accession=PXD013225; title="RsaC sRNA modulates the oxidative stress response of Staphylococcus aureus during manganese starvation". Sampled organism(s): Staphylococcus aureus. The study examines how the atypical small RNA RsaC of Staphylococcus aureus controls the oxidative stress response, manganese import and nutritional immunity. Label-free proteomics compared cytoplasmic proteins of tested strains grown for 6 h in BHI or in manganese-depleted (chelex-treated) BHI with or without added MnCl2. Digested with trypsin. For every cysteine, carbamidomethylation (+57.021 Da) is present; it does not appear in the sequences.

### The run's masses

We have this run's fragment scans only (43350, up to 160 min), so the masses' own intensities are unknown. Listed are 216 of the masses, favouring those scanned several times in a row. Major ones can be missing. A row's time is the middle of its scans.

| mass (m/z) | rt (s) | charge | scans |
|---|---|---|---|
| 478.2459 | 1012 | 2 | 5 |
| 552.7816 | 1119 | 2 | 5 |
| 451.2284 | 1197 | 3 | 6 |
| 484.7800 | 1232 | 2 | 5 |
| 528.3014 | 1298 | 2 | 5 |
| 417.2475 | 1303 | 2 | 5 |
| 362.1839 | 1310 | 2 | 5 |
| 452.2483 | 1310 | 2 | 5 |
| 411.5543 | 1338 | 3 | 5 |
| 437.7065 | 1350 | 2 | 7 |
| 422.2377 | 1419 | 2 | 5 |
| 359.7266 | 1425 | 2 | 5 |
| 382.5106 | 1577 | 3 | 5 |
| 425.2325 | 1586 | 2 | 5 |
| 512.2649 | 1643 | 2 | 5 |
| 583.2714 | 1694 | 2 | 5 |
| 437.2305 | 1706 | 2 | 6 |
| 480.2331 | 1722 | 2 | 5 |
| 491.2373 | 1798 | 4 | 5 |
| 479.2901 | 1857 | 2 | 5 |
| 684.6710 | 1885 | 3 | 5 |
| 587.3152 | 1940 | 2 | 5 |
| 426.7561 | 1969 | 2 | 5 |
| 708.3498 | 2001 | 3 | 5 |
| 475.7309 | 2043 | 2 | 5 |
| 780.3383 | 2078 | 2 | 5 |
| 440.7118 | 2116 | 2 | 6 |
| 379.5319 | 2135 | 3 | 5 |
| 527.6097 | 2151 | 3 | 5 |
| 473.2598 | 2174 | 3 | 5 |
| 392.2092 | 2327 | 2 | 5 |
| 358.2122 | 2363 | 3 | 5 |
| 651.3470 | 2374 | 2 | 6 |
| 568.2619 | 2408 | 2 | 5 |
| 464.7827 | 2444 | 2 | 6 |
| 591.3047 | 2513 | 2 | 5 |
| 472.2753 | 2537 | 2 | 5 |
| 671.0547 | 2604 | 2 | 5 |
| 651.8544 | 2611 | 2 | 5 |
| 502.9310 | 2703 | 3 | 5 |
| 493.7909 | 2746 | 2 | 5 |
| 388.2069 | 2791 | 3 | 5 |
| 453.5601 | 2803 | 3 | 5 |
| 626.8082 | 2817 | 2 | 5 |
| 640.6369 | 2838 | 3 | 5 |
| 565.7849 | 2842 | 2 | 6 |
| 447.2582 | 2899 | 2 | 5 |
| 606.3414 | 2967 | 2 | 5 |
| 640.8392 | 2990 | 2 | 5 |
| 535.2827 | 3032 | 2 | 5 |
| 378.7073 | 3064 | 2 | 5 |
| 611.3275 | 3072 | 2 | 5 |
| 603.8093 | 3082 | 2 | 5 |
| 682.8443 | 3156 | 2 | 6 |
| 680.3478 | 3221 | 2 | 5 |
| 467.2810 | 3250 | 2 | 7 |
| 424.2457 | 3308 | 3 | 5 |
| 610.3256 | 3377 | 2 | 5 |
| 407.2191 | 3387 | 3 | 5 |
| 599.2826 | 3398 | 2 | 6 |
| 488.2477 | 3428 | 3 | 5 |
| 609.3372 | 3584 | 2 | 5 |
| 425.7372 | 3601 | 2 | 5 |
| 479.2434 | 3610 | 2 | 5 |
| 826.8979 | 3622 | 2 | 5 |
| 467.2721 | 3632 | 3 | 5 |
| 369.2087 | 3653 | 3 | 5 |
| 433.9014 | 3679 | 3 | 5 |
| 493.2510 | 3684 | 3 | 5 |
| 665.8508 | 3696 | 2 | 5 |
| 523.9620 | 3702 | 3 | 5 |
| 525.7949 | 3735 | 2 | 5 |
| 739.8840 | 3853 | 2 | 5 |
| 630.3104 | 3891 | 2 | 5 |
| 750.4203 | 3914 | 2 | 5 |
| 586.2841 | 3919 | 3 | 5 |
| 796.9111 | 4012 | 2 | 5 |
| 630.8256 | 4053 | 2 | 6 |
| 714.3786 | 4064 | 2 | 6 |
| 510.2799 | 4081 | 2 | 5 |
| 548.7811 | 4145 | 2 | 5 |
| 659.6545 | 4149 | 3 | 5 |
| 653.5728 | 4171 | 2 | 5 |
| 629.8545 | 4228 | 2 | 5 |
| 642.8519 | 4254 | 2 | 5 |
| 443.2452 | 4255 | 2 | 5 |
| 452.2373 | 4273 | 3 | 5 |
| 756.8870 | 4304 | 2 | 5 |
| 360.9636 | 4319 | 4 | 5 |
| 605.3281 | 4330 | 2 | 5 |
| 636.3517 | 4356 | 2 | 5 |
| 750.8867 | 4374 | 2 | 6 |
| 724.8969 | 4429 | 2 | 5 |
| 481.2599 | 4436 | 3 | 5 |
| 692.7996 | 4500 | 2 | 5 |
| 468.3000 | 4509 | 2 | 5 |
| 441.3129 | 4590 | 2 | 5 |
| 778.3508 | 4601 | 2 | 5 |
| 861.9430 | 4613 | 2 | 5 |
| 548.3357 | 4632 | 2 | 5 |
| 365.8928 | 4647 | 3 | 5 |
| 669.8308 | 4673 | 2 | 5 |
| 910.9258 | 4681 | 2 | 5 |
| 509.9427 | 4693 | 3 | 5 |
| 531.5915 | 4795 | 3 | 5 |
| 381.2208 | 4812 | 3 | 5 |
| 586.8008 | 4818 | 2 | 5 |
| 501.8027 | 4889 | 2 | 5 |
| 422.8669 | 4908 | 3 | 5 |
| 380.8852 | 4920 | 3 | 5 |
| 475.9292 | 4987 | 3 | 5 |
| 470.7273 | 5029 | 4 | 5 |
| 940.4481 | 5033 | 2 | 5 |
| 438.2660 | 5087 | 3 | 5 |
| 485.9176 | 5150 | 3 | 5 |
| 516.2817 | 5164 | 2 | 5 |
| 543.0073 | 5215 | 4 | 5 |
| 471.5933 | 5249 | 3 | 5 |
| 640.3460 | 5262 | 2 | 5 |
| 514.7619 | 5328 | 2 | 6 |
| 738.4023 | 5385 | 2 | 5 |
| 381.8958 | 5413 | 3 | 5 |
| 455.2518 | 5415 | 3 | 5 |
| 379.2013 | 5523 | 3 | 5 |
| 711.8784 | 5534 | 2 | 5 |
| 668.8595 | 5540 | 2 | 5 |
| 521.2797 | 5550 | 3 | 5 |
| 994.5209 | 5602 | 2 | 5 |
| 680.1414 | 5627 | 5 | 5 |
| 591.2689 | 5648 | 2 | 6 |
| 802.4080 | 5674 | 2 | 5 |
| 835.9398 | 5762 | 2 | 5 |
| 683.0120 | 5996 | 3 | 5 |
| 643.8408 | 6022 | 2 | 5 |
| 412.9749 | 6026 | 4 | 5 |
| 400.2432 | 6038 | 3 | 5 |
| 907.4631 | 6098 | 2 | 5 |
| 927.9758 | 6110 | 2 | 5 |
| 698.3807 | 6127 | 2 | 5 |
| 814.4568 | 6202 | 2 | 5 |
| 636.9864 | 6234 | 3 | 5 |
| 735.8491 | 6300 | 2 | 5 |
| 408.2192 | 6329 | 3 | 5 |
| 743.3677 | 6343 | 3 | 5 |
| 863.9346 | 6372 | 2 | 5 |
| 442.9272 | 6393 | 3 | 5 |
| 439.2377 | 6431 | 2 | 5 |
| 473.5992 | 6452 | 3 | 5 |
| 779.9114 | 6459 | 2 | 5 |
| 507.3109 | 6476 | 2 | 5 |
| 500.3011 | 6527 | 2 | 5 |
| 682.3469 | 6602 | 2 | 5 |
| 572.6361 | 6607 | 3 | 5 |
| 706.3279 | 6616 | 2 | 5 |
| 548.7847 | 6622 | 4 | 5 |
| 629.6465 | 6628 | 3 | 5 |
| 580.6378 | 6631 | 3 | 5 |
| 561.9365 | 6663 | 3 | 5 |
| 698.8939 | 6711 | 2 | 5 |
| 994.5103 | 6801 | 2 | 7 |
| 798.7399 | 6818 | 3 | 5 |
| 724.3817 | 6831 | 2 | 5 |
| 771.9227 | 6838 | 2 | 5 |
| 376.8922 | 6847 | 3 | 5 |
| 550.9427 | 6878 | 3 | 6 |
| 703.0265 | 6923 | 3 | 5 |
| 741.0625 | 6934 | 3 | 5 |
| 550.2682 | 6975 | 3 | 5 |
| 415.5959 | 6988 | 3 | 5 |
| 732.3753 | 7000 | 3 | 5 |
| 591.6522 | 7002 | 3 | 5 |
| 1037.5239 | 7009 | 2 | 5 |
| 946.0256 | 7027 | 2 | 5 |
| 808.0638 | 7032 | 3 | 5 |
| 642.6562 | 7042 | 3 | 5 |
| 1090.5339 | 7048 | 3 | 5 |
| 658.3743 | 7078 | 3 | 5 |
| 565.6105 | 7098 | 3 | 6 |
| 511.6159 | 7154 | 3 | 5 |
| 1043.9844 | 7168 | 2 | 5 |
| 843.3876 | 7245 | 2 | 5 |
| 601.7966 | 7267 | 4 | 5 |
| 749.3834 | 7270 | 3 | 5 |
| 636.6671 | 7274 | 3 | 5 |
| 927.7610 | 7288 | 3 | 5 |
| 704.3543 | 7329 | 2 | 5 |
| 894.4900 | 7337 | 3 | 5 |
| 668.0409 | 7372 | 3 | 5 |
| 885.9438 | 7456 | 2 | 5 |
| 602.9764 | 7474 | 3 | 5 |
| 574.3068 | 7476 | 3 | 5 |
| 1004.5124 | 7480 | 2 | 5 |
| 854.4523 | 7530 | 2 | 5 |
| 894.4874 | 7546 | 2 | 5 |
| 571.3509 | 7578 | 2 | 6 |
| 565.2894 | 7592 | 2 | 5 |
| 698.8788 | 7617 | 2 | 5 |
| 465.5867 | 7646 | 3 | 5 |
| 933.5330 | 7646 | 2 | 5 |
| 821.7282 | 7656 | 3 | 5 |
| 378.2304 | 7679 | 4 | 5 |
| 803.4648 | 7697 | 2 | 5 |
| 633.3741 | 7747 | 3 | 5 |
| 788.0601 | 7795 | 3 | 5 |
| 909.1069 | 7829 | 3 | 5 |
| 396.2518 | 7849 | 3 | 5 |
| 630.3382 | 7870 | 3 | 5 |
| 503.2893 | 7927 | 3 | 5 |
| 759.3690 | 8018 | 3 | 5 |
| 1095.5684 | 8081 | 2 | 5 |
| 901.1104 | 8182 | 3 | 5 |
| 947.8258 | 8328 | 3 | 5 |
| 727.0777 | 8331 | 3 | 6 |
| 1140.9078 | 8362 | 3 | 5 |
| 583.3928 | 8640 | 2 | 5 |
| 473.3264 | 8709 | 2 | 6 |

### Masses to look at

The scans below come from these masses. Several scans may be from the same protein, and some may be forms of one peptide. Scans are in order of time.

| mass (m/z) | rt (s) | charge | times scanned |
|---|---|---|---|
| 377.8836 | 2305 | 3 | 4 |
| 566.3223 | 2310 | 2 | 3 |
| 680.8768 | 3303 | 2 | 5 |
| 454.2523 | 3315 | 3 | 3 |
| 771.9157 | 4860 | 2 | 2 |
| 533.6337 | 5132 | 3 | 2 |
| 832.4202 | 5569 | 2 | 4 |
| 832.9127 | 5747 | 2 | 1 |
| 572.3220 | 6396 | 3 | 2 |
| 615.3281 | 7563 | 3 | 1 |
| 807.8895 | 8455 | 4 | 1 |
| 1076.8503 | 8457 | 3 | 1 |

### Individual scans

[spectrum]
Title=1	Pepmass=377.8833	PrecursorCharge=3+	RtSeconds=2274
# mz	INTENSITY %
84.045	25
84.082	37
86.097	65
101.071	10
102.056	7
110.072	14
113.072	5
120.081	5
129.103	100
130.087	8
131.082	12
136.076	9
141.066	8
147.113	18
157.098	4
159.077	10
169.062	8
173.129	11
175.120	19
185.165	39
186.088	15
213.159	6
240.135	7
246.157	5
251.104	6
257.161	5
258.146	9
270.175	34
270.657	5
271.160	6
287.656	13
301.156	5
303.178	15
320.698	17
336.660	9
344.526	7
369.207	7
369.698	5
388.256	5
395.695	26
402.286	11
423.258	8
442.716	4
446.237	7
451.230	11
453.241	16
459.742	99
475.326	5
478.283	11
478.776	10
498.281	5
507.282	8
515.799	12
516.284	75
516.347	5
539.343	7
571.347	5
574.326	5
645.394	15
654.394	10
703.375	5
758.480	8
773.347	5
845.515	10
Ions assigned: immonium E-H2O = 84.045 | immonium K-NH3 = 84.082 | immonium L/I = 86.097 | immonium Q = 101.071 | immonium E = 102.056 | y1-H2O = 129.103 | y1-NH3 = 130.087 | a2 = 131.082 | b2-H2O = 141.066 | y1 = 147.113 | b2 = 159.077 | y2-H2O = 257.161 | y2-NH3 = 258.146 | y3 = 388.256 | y7²⁺ = 423.258 | y8-H2O²⁺ = 478.283 | y8-NH3²⁺ = 478.776 | y9-NH3²⁺ = 507.282 | y9²⁺ = 515.799 | y4 = 516.347 | y5 = 645.394 | y6 = 758.480 | y7 = 845.515
Putative peptide: TGQSIEKIQK
Probability: 99%

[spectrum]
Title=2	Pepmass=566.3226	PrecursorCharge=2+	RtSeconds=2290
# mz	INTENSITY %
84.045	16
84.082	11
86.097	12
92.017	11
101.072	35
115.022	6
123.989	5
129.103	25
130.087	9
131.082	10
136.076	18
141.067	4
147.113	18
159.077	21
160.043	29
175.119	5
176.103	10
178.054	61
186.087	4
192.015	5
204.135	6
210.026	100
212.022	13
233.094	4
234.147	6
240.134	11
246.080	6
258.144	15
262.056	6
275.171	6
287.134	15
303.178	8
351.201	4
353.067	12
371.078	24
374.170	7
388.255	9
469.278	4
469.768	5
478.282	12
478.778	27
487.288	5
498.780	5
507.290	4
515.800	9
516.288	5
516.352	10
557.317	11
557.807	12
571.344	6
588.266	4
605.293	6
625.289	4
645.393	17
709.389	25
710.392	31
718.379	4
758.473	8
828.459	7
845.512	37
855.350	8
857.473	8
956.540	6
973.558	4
The same neutral mass as scan 1, at another charge and at about the same time. The peaks in common include scan 1's b2, y1, y3, y4, y5, y6, y7 and y9²⁺.
Ions assigned: immonium E-H2O = 84.045 | immonium K-NH3 = 84.082 | immonium L/I = 86.097 | immonium Q = 101.072 | y1-H2O = 129.103 | y1-NH3 = 130.087 | a2 = 131.082 | b2-H2O = 141.067 | y1 = 147.113 | b2 = 159.077 | y2-NH3 = 258.144 | y2 = 275.171 | b3 = 287.134 | b4 = 374.170 | y3 = 388.255 | y8-H2O²⁺ = 478.282 | y8-NH3²⁺ = 478.778 | y8²⁺ = 487.288 | y9-NH3²⁺ = 507.290 | y9²⁺ = 515.800 | y4 = 516.352 | p-H2O²⁺ = 557.317 | p-NH3²⁺ = 557.807 | y5 = 645.393 | y6 = 758.473 | y7 = 845.512 | b8 = 857.473 | y8-NH3 = 956.540 | y8 = 973.558
Putative peptide: TGQSIEKIQK
Probability: 99%

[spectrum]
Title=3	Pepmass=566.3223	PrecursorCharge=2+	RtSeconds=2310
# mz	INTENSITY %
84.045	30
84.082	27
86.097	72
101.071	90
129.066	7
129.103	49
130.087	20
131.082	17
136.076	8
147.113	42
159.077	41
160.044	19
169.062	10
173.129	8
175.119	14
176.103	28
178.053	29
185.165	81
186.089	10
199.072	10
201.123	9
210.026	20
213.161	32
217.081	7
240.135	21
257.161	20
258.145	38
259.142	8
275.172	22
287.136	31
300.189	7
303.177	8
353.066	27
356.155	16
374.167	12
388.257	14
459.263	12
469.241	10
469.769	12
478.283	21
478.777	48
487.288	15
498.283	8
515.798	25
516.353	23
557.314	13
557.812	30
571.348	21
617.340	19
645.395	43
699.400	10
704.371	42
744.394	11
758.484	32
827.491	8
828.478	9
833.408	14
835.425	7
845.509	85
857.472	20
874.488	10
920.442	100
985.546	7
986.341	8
The same precursor as scan 2 and at about the same time. Recurring here: that scan's y2, y3, y4, y5, y6, y7, y8²⁺ and y9²⁺.
Ions assigned: immonium E-H2O = 84.045 | immonium K-NH3 = 84.082 | immonium L/I = 86.097 | immonium Q = 101.071 | y1-H2O = 129.103 | y1-NH3 = 130.087 | a2 = 131.082 | y1 = 147.113 | b2 = 159.077 | internal SI-CO = 173.129 | internal GQ = 186.089 | internal SI = 201.123 | y2-H2O = 257.161 | y2-NH3 = 258.145 | a3 = 259.142 | y2 = 275.172 | b3 = 287.136 | b4-H2O = 356.155 | b4 = 374.167 | y3 = 388.257 | b5-H2O = 469.241 | y8-H2O²⁺ = 478.283 | y8-NH3²⁺ = 478.777 | y8²⁺ = 487.288 | y9²⁺ = 515.798 | y4 = 516.353 | p-H2O²⁺ = 557.314 | p-NH3²⁺ = 557.812 | y5 = 645.395 | b7 = 744.394 | y6 = 758.484 | y7-H2O = 827.491 | y7-NH3 = 828.478 | y7 = 845.509 | b8 = 857.472 | b9 = 985.546
Putative peptide: TGQSIEKIQK
Probability: 99%
Likely co-fragmented peptide: IVSESGTGAGVR (2+), giving y1 = 175.119 | b2 = 213.161 | y7 = 617.340 | y8 = 704.371 | y9 = 833.408 | y10 = 920.442

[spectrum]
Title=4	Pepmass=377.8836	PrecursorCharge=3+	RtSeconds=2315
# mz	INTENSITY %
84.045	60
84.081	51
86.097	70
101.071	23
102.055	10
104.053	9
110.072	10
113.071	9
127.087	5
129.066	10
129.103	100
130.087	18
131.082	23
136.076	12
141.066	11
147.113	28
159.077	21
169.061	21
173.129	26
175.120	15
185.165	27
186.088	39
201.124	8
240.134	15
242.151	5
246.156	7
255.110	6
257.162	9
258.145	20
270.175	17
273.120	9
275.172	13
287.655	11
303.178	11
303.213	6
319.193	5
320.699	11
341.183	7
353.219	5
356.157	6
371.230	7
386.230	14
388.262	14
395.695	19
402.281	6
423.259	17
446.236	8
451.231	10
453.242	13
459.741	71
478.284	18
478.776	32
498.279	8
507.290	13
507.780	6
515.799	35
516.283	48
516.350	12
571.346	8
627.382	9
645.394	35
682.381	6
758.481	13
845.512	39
Same precursor as scan 1. Recurring here: that scan's b2, y1, y4, y5, y6, y7, y7²⁺ and y9²⁺.
Ions assigned: immonium E-H2O = 84.045 | immonium K-NH3 = 84.081 | immonium L/I = 86.097 | immonium Q = 101.071 | immonium E = 102.055 | y1-H2O = 129.103 | y1-NH3 = 130.087 | a2 = 131.082 | b2-H2O = 141.066 | y1 = 147.113 | b2 = 159.077 | internal GQS-H2O = 255.110 | y2-H2O = 257.162 | y2-NH3 = 258.145 | internal GQS = 273.120 | y2 = 275.172 | b4-H2O = 356.157 | y3-NH3 = 371.230 | y7²⁺ = 423.259 | y8-H2O²⁺ = 478.284 | y8-NH3²⁺ = 478.776 | y9-NH3²⁺ = 507.290 | y9²⁺ = 515.799 | y4 = 516.350 | y5-H2O = 627.382 | y5 = 645.394 | y6 = 758.481 | y7 = 845.512
Putative peptide: TGQSIEKIQK
Probability: 99%

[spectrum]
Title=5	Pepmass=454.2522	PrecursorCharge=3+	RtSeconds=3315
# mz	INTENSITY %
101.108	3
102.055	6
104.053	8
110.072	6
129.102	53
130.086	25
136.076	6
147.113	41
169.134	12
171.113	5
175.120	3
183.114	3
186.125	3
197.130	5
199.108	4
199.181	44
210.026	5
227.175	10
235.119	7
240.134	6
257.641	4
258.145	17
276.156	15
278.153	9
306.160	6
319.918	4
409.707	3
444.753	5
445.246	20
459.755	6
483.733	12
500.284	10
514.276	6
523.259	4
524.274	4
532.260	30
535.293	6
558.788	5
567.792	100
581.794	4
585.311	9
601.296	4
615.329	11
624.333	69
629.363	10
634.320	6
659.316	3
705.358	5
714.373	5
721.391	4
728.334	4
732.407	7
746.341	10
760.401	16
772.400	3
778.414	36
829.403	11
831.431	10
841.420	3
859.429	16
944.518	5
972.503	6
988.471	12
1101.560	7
Ions assigned: immonium K = 101.108 | immonium E = 102.055 | y1-H2O = 129.102 | y1-NH3 = 130.086 | y1 = 147.113 | a2 = 199.181 | b2 = 227.175 | y2-H2O = 258.145 | y2 = 276.156 | y8²⁺ = 459.755 | y9²⁺ = 524.274 | y10-H2O²⁺ = 558.788 | y10²⁺ = 567.792 | y11-H2O²⁺ = 615.329 | y11²⁺ = 624.333 | a9 = 944.518 | b9 = 972.503
Putative peptide: ILSERTGQSIEK
Probability: 99%

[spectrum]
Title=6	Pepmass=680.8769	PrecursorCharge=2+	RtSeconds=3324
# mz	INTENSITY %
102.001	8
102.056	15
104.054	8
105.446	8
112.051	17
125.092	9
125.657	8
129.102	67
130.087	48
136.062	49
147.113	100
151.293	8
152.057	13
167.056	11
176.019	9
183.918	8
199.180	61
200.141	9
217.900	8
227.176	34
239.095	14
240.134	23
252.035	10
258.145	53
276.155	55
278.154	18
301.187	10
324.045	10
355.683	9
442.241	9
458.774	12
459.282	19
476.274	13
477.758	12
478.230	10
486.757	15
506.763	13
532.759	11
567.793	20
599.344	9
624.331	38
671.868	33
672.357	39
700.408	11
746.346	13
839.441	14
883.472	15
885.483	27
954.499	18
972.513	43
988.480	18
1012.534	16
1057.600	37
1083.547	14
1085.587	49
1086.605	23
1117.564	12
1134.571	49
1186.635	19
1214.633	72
Same neutral mass as scan 5, in a different charge state and at about the same time. Recurring here: scan 5's b2, b9, y1, y2, y10²⁺ and y11²⁺.
Ions assigned: immonium E = 102.056 | y1-H2O = 129.102 | y1-NH3 = 130.087 | y1 = 147.113 | a2 = 199.180 | b2 = 227.176 | y2-H2O = 258.145 | y2 = 276.155 | y4 = 476.274 | b9-H2O²⁺ = 477.758 | b9²⁺ = 486.757 | y10²⁺ = 567.793 | b5 = 599.344 | y11²⁺ = 624.331 | p-H2O²⁺ = 671.868 | p-NH3²⁺ = 672.357 | b6 = 700.408 | b8 = 885.483 | b9-H2O = 954.499 | b9 = 972.513 | a10 = 1057.600 | b10 = 1085.587 | y10-NH3 = 1117.564 | y10 = 1134.571 | b11 = 1214.633
Putative peptide: ILSERTGQSIEK
Probability: 99%

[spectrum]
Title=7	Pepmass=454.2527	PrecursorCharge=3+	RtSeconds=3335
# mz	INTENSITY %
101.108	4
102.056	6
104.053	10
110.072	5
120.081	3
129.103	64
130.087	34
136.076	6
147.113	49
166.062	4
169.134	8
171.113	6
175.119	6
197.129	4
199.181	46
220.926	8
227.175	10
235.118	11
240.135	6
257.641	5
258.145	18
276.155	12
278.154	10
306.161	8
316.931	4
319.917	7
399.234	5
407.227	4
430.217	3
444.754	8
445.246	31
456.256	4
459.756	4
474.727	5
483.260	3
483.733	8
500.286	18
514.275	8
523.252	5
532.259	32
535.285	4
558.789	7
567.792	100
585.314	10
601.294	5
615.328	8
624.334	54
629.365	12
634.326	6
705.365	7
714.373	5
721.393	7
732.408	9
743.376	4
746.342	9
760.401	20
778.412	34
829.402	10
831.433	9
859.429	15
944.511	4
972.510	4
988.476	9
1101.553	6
The same precursor as scan 5 and at about the same time. The peaks in common include scan 5's b2, b9, y1, y2, y8²⁺, y10²⁺ and y11²⁺.
Ions assigned: immonium K = 101.108 | immonium E = 102.056 | y1-H2O = 129.103 | y1-NH3 = 130.087 | y1 = 147.113 | a2 = 199.181 | b2 = 227.175 | y2-H2O = 258.145 | y2 = 276.155 | y8²⁺ = 459.756 | y10-H2O²⁺ = 558.789 | y10²⁺ = 567.792 | y11-H2O²⁺ = 615.328 | y11²⁺ = 624.334 | a9 = 944.511 | b9 = 972.510
Putative peptide: ILSERTGQSIEK
Probability: 99%

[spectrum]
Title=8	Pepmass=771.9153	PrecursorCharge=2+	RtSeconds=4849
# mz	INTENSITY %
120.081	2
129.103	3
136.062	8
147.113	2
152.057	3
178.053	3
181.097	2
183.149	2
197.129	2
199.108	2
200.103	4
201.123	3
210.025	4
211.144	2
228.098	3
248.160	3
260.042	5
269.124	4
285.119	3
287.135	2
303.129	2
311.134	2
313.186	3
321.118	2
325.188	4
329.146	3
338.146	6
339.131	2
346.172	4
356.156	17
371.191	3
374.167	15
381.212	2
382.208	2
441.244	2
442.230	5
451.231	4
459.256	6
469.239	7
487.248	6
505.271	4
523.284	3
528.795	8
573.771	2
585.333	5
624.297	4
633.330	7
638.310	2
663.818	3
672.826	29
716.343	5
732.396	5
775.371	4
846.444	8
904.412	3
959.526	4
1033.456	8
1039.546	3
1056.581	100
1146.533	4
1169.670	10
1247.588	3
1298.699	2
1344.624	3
Ions assigned: internal LP-CO = 183.149 | internal AGA = 200.103 | internal LP = 211.144 | b3-H2O = 228.098 | b4-H2O = 285.119 | internal SAGA = 287.135 | b4 = 303.129 | internal AGAL = 313.186 | internal PLN = 325.188 | a5 = 346.172 | b5-H2O = 356.156 | b5 = 374.167 | a6 = 459.256 | b6-H2O = 469.239 | b6 = 487.248 | y4 = 505.271 | y9²⁺ = 528.795 | y10²⁺ = 585.333 | y5 = 633.330 | y6 = 732.396 | y7 = 846.444 | y8 = 959.526 | y9-NH3 = 1039.546 | y9 = 1056.581 | y10 = 1169.670
Putative peptide: SSAGALPLNVQTQTR
Probability: 99%
Likely co-fragmented peptide: LSPTIEEHDFQTK (2+), giving y1 = 147.113 | b2 = 201.123 | y2 = 248.160 | y4 = 523.284 | y5 = 638.310 | y6 = 775.371 | y7 = 904.412 | y8 = 1033.456 | y10 = 1247.588

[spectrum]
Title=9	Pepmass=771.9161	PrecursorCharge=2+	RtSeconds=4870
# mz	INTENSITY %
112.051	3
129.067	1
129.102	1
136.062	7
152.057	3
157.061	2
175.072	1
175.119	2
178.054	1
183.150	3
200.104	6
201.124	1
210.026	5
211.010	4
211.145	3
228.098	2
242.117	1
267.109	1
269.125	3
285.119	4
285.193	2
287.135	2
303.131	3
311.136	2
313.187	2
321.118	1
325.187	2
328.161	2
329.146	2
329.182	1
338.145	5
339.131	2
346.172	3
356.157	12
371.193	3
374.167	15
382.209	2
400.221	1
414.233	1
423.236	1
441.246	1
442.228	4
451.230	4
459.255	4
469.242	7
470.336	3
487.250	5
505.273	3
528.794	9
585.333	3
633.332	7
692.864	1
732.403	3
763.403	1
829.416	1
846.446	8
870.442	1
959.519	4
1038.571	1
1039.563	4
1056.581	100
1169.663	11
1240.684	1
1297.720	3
The same precursor as scan 8 and at about the same time. Shared peaks include that scan's y5, y6, y7, y8, y9, y9²⁺, y10 and y10²⁺.
Ions assigned: internal AG = 129.067 | b2-H2O = 157.061 | b2 = 175.072 | y1 = 175.119 | internal LP-CO = 183.150 | internal AGA = 200.104 | internal LP = 211.145 | b3-H2O = 228.098 | b4-H2O = 285.119 | internal SAGA = 287.135 | b4 = 303.131 | internal AGAL = 313.187 | internal PLN = 325.187 | internal VQT = 329.182 | a5 = 346.172 | b5-H2O = 356.157 | b5 = 374.167 | a6 = 459.255 | b6-H2O = 469.242 | b6 = 487.250 | y4 = 505.273 | y9²⁺ = 528.794 | y10²⁺ = 585.333 | y5 = 633.332 | y6 = 732.403 | p-NH3²⁺ = 763.403 | y7-NH3 = 829.416 | y7 = 846.446 | y8 = 959.519 | b11 = 1038.571 | y9-NH3 = 1039.563 | y9 = 1056.581 | y10 = 1169.663 | y12 = 1297.720
Putative peptide: SSAGALPLNVQTQTR
Probability: 99%

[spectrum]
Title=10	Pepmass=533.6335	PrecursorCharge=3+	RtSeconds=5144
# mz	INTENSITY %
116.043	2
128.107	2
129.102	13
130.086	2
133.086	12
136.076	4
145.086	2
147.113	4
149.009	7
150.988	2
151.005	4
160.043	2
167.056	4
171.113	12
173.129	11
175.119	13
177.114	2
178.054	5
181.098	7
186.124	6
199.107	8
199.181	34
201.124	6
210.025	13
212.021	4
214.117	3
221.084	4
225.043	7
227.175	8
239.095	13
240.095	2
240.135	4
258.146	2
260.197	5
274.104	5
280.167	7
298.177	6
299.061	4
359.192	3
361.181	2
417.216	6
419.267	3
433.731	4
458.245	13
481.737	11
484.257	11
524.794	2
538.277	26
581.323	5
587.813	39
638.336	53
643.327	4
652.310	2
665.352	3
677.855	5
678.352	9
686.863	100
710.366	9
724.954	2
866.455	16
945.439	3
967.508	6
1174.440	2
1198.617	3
Ions assigned: internal PT-CO = 171.113 | internal TV-CO = 173.129 | y1 = 175.119 | y3²⁺ = 181.098 | internal PT = 199.107 | a2 = 199.181 | internal TV = 201.124 | b2 = 227.175 | internal PTV-H2O = 280.167 | internal PTV = 298.177 | y3 = 361.181 | y7²⁺ = 417.216 | y12³⁺ = 458.245 | y8²⁺ = 481.737 | y9²⁺ = 538.277 | y10²⁺ = 587.813 | y11²⁺ = 638.336 | y12-H2O²⁺ = 677.855 | y12-NH3²⁺ = 678.352 | y12²⁺ = 686.863 | y8-NH3 = 945.439
Putative peptide: LIPTVIETTNRGER
Probability: 99%

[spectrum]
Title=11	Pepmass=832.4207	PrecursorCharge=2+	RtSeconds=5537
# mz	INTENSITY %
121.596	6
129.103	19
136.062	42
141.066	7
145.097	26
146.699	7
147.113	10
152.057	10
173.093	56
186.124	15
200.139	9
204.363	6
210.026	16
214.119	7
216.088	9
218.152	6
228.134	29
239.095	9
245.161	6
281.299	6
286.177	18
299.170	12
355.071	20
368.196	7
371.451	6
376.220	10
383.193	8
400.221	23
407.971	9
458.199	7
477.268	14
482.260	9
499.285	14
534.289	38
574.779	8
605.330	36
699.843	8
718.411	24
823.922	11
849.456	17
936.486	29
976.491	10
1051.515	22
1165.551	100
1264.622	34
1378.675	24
Ions assigned: y1-H2O = 129.103 | a2 = 145.097 | y1 = 147.113 | b2 = 173.093 | internal NV-CO = 186.124 | y2-H2O = 200.139 | internal NV = 214.119 | y2 = 218.152 | internal LN = 228.134 | b3 = 286.177 | internal ALN = 299.170 | y4 = 376.220 | b4-NH3 = 383.193 | b4 = 400.221 | y5 = 477.268 | b5-NH3 = 482.260 | b5 = 499.285 | y6 = 534.289 | y7 = 605.330 | y8 = 718.411 | y9 = 849.456 | y10 = 936.486 | y11 = 1051.515 | y12 = 1165.551 | y13 = 1264.622 | y14 = 1378.675
Putative peptide: TALNVNDSMLAGTGTAK
Probability: 99%

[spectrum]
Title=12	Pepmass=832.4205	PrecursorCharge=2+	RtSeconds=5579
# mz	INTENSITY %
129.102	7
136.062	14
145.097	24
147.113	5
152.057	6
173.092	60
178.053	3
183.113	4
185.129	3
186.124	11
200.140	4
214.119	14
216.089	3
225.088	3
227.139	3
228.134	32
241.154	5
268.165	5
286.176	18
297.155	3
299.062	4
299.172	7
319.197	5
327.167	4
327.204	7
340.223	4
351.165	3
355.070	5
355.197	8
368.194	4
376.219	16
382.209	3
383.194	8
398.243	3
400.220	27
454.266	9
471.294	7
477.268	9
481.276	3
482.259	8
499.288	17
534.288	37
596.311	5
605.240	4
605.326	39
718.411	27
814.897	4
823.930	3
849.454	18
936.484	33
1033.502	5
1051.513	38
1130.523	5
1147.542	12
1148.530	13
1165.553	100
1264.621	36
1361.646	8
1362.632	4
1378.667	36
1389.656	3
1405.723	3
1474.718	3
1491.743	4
Same precursor as scan 11. Recurring here: scan 11's y7, y8, y9, y10, y11, y12, y13 and y14.
Ions assigned: y1-H2O = 129.102 | a2 = 145.097 | y1 = 147.113 | b2 = 173.092 | internal AL = 185.129 | internal NV-CO = 186.124 | y2-H2O = 200.140 | internal NV = 214.119 | internal LN = 228.134 | b3-H2O = 268.165 | b3 = 286.176 | internal ALN = 299.172 | y3 = 319.197 | internal LNV = 327.204 | y4 = 376.219 | b4-H2O = 382.209 | b4-NH3 = 383.194 | internal ALNV = 398.243 | b4 = 400.220 | a5 = 471.294 | y5 = 477.268 | b5-H2O = 481.276 | b5-NH3 = 482.259 | b5 = 499.288 | y6 = 534.288 | y7 = 605.326 | y8 = 718.411 | y9 = 849.454 | y10 = 936.484 | y11-H2O = 1033.502 | y11 = 1051.513 | y12-H2O = 1147.542 | y12-NH3 = 1148.530 | y12 = 1165.553 | y13 = 1264.621 | y14-NH3 = 1361.646 | y14 = 1378.667 | y15-NH3 = 1474.718 | y15 = 1491.743
Putative peptide: TALNVNDSMLAGTGTAK
Probability: 99%

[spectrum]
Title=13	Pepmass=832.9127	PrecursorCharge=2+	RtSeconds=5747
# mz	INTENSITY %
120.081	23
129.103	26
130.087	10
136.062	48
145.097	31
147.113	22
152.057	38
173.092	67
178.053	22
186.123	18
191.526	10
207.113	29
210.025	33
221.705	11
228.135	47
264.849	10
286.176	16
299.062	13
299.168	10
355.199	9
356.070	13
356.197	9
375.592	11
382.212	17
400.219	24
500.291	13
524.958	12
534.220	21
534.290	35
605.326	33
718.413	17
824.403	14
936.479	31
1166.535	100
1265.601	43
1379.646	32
Compared with scan 11, the neutral mass is about 0.98 Da heavier. The peaks in common include that scan's b2, b3, b4, y1, y6, y7, y8 and y10. Shifted by that mass: that scan's y12 to 1166.535, y13 to 1265.601, y14 to 1379.646.
Ions assigned: y1-H2O = 129.103 | y1-NH3 = 130.087 | a2 = 145.097 | y1 = 147.113 | b2 = 173.092 | internal LN = 228.135 | b3 = 286.176 | b4-H2O = 382.212 | b4 = 400.219 | y6 = 534.290 | y7 = 605.326 | y8 = 718.413 | p-NH3²⁺ = 824.403 | y10 = 936.479 | y12 = 1166.535 | y13 = 1265.601 | y14 = 1379.646
Putative peptide: TALNVN(+0.98)DSMLAGTGTAK
Probability: 98%

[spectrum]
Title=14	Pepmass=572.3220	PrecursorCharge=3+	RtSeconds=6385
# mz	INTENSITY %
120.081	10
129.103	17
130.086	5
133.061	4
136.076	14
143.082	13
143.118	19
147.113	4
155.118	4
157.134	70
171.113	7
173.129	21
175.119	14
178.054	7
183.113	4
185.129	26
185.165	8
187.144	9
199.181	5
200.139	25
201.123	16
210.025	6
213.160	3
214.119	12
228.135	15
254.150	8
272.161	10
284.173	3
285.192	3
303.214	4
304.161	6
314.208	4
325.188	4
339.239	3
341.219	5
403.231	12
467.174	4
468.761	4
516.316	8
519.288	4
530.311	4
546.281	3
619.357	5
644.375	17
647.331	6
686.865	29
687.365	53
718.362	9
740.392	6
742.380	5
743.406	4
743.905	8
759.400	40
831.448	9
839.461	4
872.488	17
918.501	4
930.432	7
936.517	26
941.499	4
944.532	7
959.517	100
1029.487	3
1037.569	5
Ions assigned: y1 = 175.119 | a2 = 200.139 | b2 = 228.135 | y2 = 304.161 | b3 = 341.219 | y12²⁺ = 686.865 | y12²⁺ iso1 = 687.365 | y13²⁺ = 743.406 | y13²⁺ iso1 = 743.905
Putative peptide: NLIPTVIETTNRGER picked at isotope +2
Probability: 25%

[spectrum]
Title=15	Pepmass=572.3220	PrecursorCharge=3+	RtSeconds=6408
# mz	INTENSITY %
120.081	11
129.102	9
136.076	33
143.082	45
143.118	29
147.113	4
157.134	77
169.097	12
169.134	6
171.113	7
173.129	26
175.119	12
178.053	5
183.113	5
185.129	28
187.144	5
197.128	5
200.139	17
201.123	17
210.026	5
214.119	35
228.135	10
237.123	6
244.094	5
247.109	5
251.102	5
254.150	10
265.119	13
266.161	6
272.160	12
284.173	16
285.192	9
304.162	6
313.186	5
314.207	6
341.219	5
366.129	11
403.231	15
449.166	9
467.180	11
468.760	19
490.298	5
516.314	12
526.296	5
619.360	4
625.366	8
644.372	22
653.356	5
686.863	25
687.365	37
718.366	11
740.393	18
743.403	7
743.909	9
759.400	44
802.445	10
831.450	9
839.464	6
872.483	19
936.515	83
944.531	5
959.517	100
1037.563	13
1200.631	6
Ions assigned: y1 = 175.119 | a2 = 200.139 | b2 = 228.135 | y2 = 304.162 | b3 = 341.219 | y12²⁺ = 686.863 | y12²⁺ iso1 = 687.365 | y13²⁺ = 743.403 | y13²⁺ iso1 = 743.909
Putative peptide: NLIPTVIETTNRGER picked at isotope +2
Probability: 30%

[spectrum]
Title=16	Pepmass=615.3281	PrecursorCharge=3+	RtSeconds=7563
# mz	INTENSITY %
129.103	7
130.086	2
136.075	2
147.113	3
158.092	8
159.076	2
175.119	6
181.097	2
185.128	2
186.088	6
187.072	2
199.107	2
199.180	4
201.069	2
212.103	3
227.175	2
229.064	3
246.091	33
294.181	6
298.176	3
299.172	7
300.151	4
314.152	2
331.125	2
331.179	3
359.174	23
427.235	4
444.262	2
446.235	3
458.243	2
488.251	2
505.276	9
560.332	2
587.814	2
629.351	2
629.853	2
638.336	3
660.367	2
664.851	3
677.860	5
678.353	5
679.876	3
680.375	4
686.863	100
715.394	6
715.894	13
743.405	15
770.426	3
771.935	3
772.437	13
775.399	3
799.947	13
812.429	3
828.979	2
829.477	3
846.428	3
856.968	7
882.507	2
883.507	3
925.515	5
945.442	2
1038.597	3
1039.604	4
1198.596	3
Against scan 10, the neutral mass is about 245.08 Da heavier. Recurring here: scan 10's y1, y3²⁺, y10²⁺, y11²⁺ and y12²⁺.
Ions assigned: y1-NH3 = 158.092 | internal GE-CO = 159.076 | y1 = 175.119 | y3²⁺ = 181.097 | internal GE = 187.072 | internal PT = 199.107 | internal LI-CO = 199.180 | internal LI = 227.175 | b2-NH3 = 229.064 | b2 = 246.091 | internal PTV = 298.176 | a3 = 331.179 | b3 = 359.174 | y10²⁺ = 587.814 | y11²⁺ = 638.336 | y12-H2O²⁺ = 677.860 | y12-NH3²⁺ = 678.353 | y12²⁺ = 686.863 | y13²⁺ = 743.405 | y14²⁺ = 799.947 | y15²⁺ = 856.968 | b8 = 882.507 | y8-NH3 = 945.442
Putative peptide: MNLIPTVIETTNRGER
Probability: 99%
Likely co-fragmented peptide: DGLAAGKGVIIADTIEAAR (3+), giving y4 = 446.235 | y6 = 660.367 | y7 = 775.399 | y8 = 846.428

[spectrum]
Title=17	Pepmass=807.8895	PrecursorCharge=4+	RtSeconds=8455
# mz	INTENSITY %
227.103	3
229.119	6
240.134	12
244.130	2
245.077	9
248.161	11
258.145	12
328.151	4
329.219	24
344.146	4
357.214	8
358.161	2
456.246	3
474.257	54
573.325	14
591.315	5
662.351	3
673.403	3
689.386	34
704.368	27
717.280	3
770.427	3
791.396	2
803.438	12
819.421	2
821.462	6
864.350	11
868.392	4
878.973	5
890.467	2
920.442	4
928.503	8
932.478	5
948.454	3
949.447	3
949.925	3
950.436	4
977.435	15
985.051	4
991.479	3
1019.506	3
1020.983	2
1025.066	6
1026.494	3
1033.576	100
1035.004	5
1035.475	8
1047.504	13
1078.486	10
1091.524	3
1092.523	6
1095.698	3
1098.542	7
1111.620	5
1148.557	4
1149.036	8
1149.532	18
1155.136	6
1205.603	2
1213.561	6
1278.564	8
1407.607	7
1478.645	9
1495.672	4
Ions assigned: internal PE = 227.103 | y4-NH3²⁺ = 229.119 | internal KE-H2O = 240.134 | internal DE = 245.077 | y2 = 248.161 | internal KE = 258.145 | internal PET = 328.151 | internal DEV = 344.146 | internal IDE = 358.161 | y4-H2O = 456.246 | y4 = 474.257 | y5 = 573.325 | y6 = 704.368 | b6 = 717.280 | y7 = 803.438 | b7 = 864.350 | b15²⁺ = 868.392 | y8 = 932.478 | a8 = 949.447 | b16²⁺ = 949.925 | b8 = 977.435 | y9 = 1047.504 | b9 = 1078.486 | b19²⁺ = 1091.524 | b20²⁺ = 1149.036 | b10 = 1149.532 | b21²⁺ = 1213.561 | b11 = 1278.564 | b12 = 1407.607 | b13 = 1478.645
Putative peptide: DTDRDNFLTAEEAKEYGLIDEVMVPETK
Probability: 99%

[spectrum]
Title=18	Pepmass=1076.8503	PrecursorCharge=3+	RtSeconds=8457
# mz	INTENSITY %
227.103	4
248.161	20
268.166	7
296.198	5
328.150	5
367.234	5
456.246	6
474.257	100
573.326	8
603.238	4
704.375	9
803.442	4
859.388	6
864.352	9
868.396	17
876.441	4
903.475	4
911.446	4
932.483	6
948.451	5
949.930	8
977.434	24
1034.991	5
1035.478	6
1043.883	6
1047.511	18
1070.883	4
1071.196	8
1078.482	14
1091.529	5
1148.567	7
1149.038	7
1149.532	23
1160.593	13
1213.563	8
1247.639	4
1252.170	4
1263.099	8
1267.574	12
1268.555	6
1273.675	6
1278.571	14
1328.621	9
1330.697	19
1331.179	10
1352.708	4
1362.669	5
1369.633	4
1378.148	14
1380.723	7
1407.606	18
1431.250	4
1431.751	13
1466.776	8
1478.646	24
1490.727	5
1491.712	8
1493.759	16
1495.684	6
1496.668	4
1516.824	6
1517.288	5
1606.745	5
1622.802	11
Same neutral mass as scan 17, at another charge and at about the same time. Shared peaks include scan 17's b21²⁺, y2, y4, y5, y6, y7, y8 and y9.
Ions assigned: internal PE = 227.103 | y2 = 248.161 | internal PET = 328.150 | y4-H2O = 456.246 | y4 = 474.257 | y5 = 573.326 | b5 = 603.238 | y6 = 704.375 | y7 = 803.442 | b15-H2O²⁺ = 859.388 | b7 = 864.352 | b15²⁺ = 868.396 | y8 = 932.483 | b16²⁺ = 949.930 | b8 = 977.434 | b18²⁺ = 1034.991 | y9 = 1047.511 | b9 = 1078.482 | b19²⁺ = 1091.529 | b20²⁺ = 1149.038 | b10 = 1149.532 | y10 = 1160.593 | b21²⁺ = 1213.563 | y22-H2O²⁺ = 1247.639 | b22²⁺ = 1263.099 | y11 = 1273.675 | b11 = 1278.571 | b23²⁺ = 1328.621 | y12 = 1330.697 | y24-NH3²⁺ = 1362.669 | b24-NH3²⁺ = 1369.633 | b24²⁺ = 1378.148 | b12 = 1407.606 | b13 = 1478.646 | y13 = 1493.759 | b14 = 1606.745 | y14 = 1622.802
Putative peptide: DTDRDNFLTAEEAKEYGLIDEVMVPETK
Probability: 99%

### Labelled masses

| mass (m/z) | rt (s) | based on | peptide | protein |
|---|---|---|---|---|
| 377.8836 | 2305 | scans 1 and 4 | TGQSIEKIQK | clpP |
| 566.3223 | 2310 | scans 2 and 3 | TGQSIEKIQK | clpP |
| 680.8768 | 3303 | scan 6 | ILSERTGQSIEK | clpP |
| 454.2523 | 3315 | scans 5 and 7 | ILSERTGQSIEK | clpP |
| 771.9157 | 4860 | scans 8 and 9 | SSAGALPLNVQTQTR | L-cystine uptake protein TcyP (A0A641A8M8) |
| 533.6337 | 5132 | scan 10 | LIPTVIETTNRGER | clpP |
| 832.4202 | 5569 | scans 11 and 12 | TALNVNDSMLAGTGTAK | L-cystine uptake protein TcyP (A0A641A8M8) |
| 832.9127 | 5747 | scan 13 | TALNVN(+0.98)DSMLAGTGTAK | L-cystine uptake protein TcyP (A0A641A8M8) |
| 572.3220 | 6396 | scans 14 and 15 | NLIPTVIETTNRGER picked at isotope +2 (only a guess) | clpP, if the peptide is right |
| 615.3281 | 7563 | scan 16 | MNLIPTVIETTNRGER | clpP |
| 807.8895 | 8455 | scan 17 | DTDRDNFLTAEEAKEYGLIDEVMVPETK | clpP |
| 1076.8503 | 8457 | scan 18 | DTDRDNFLTAEEAKEYGLIDEVMVPETK | clpP |

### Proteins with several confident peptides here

- Scans 1, 2, 3, 4, 5, 6, 7, 10, 16, 17 and 18: 5 peptides of ATP-dependent Clp protease proteolytic subunit (clpP, P63785). These scans cover residues 1-16 and 153-195 of its 195 residues. Scans 14 and 15 may belong here too.
- Scans 8, 9, 11, 12 and 13: 2 peptides of L-cystine uptake protein TcyP (D7S40_07315, A0A641A8M8). These scans cover residues 308-322 and 425-441 of its 462 residues.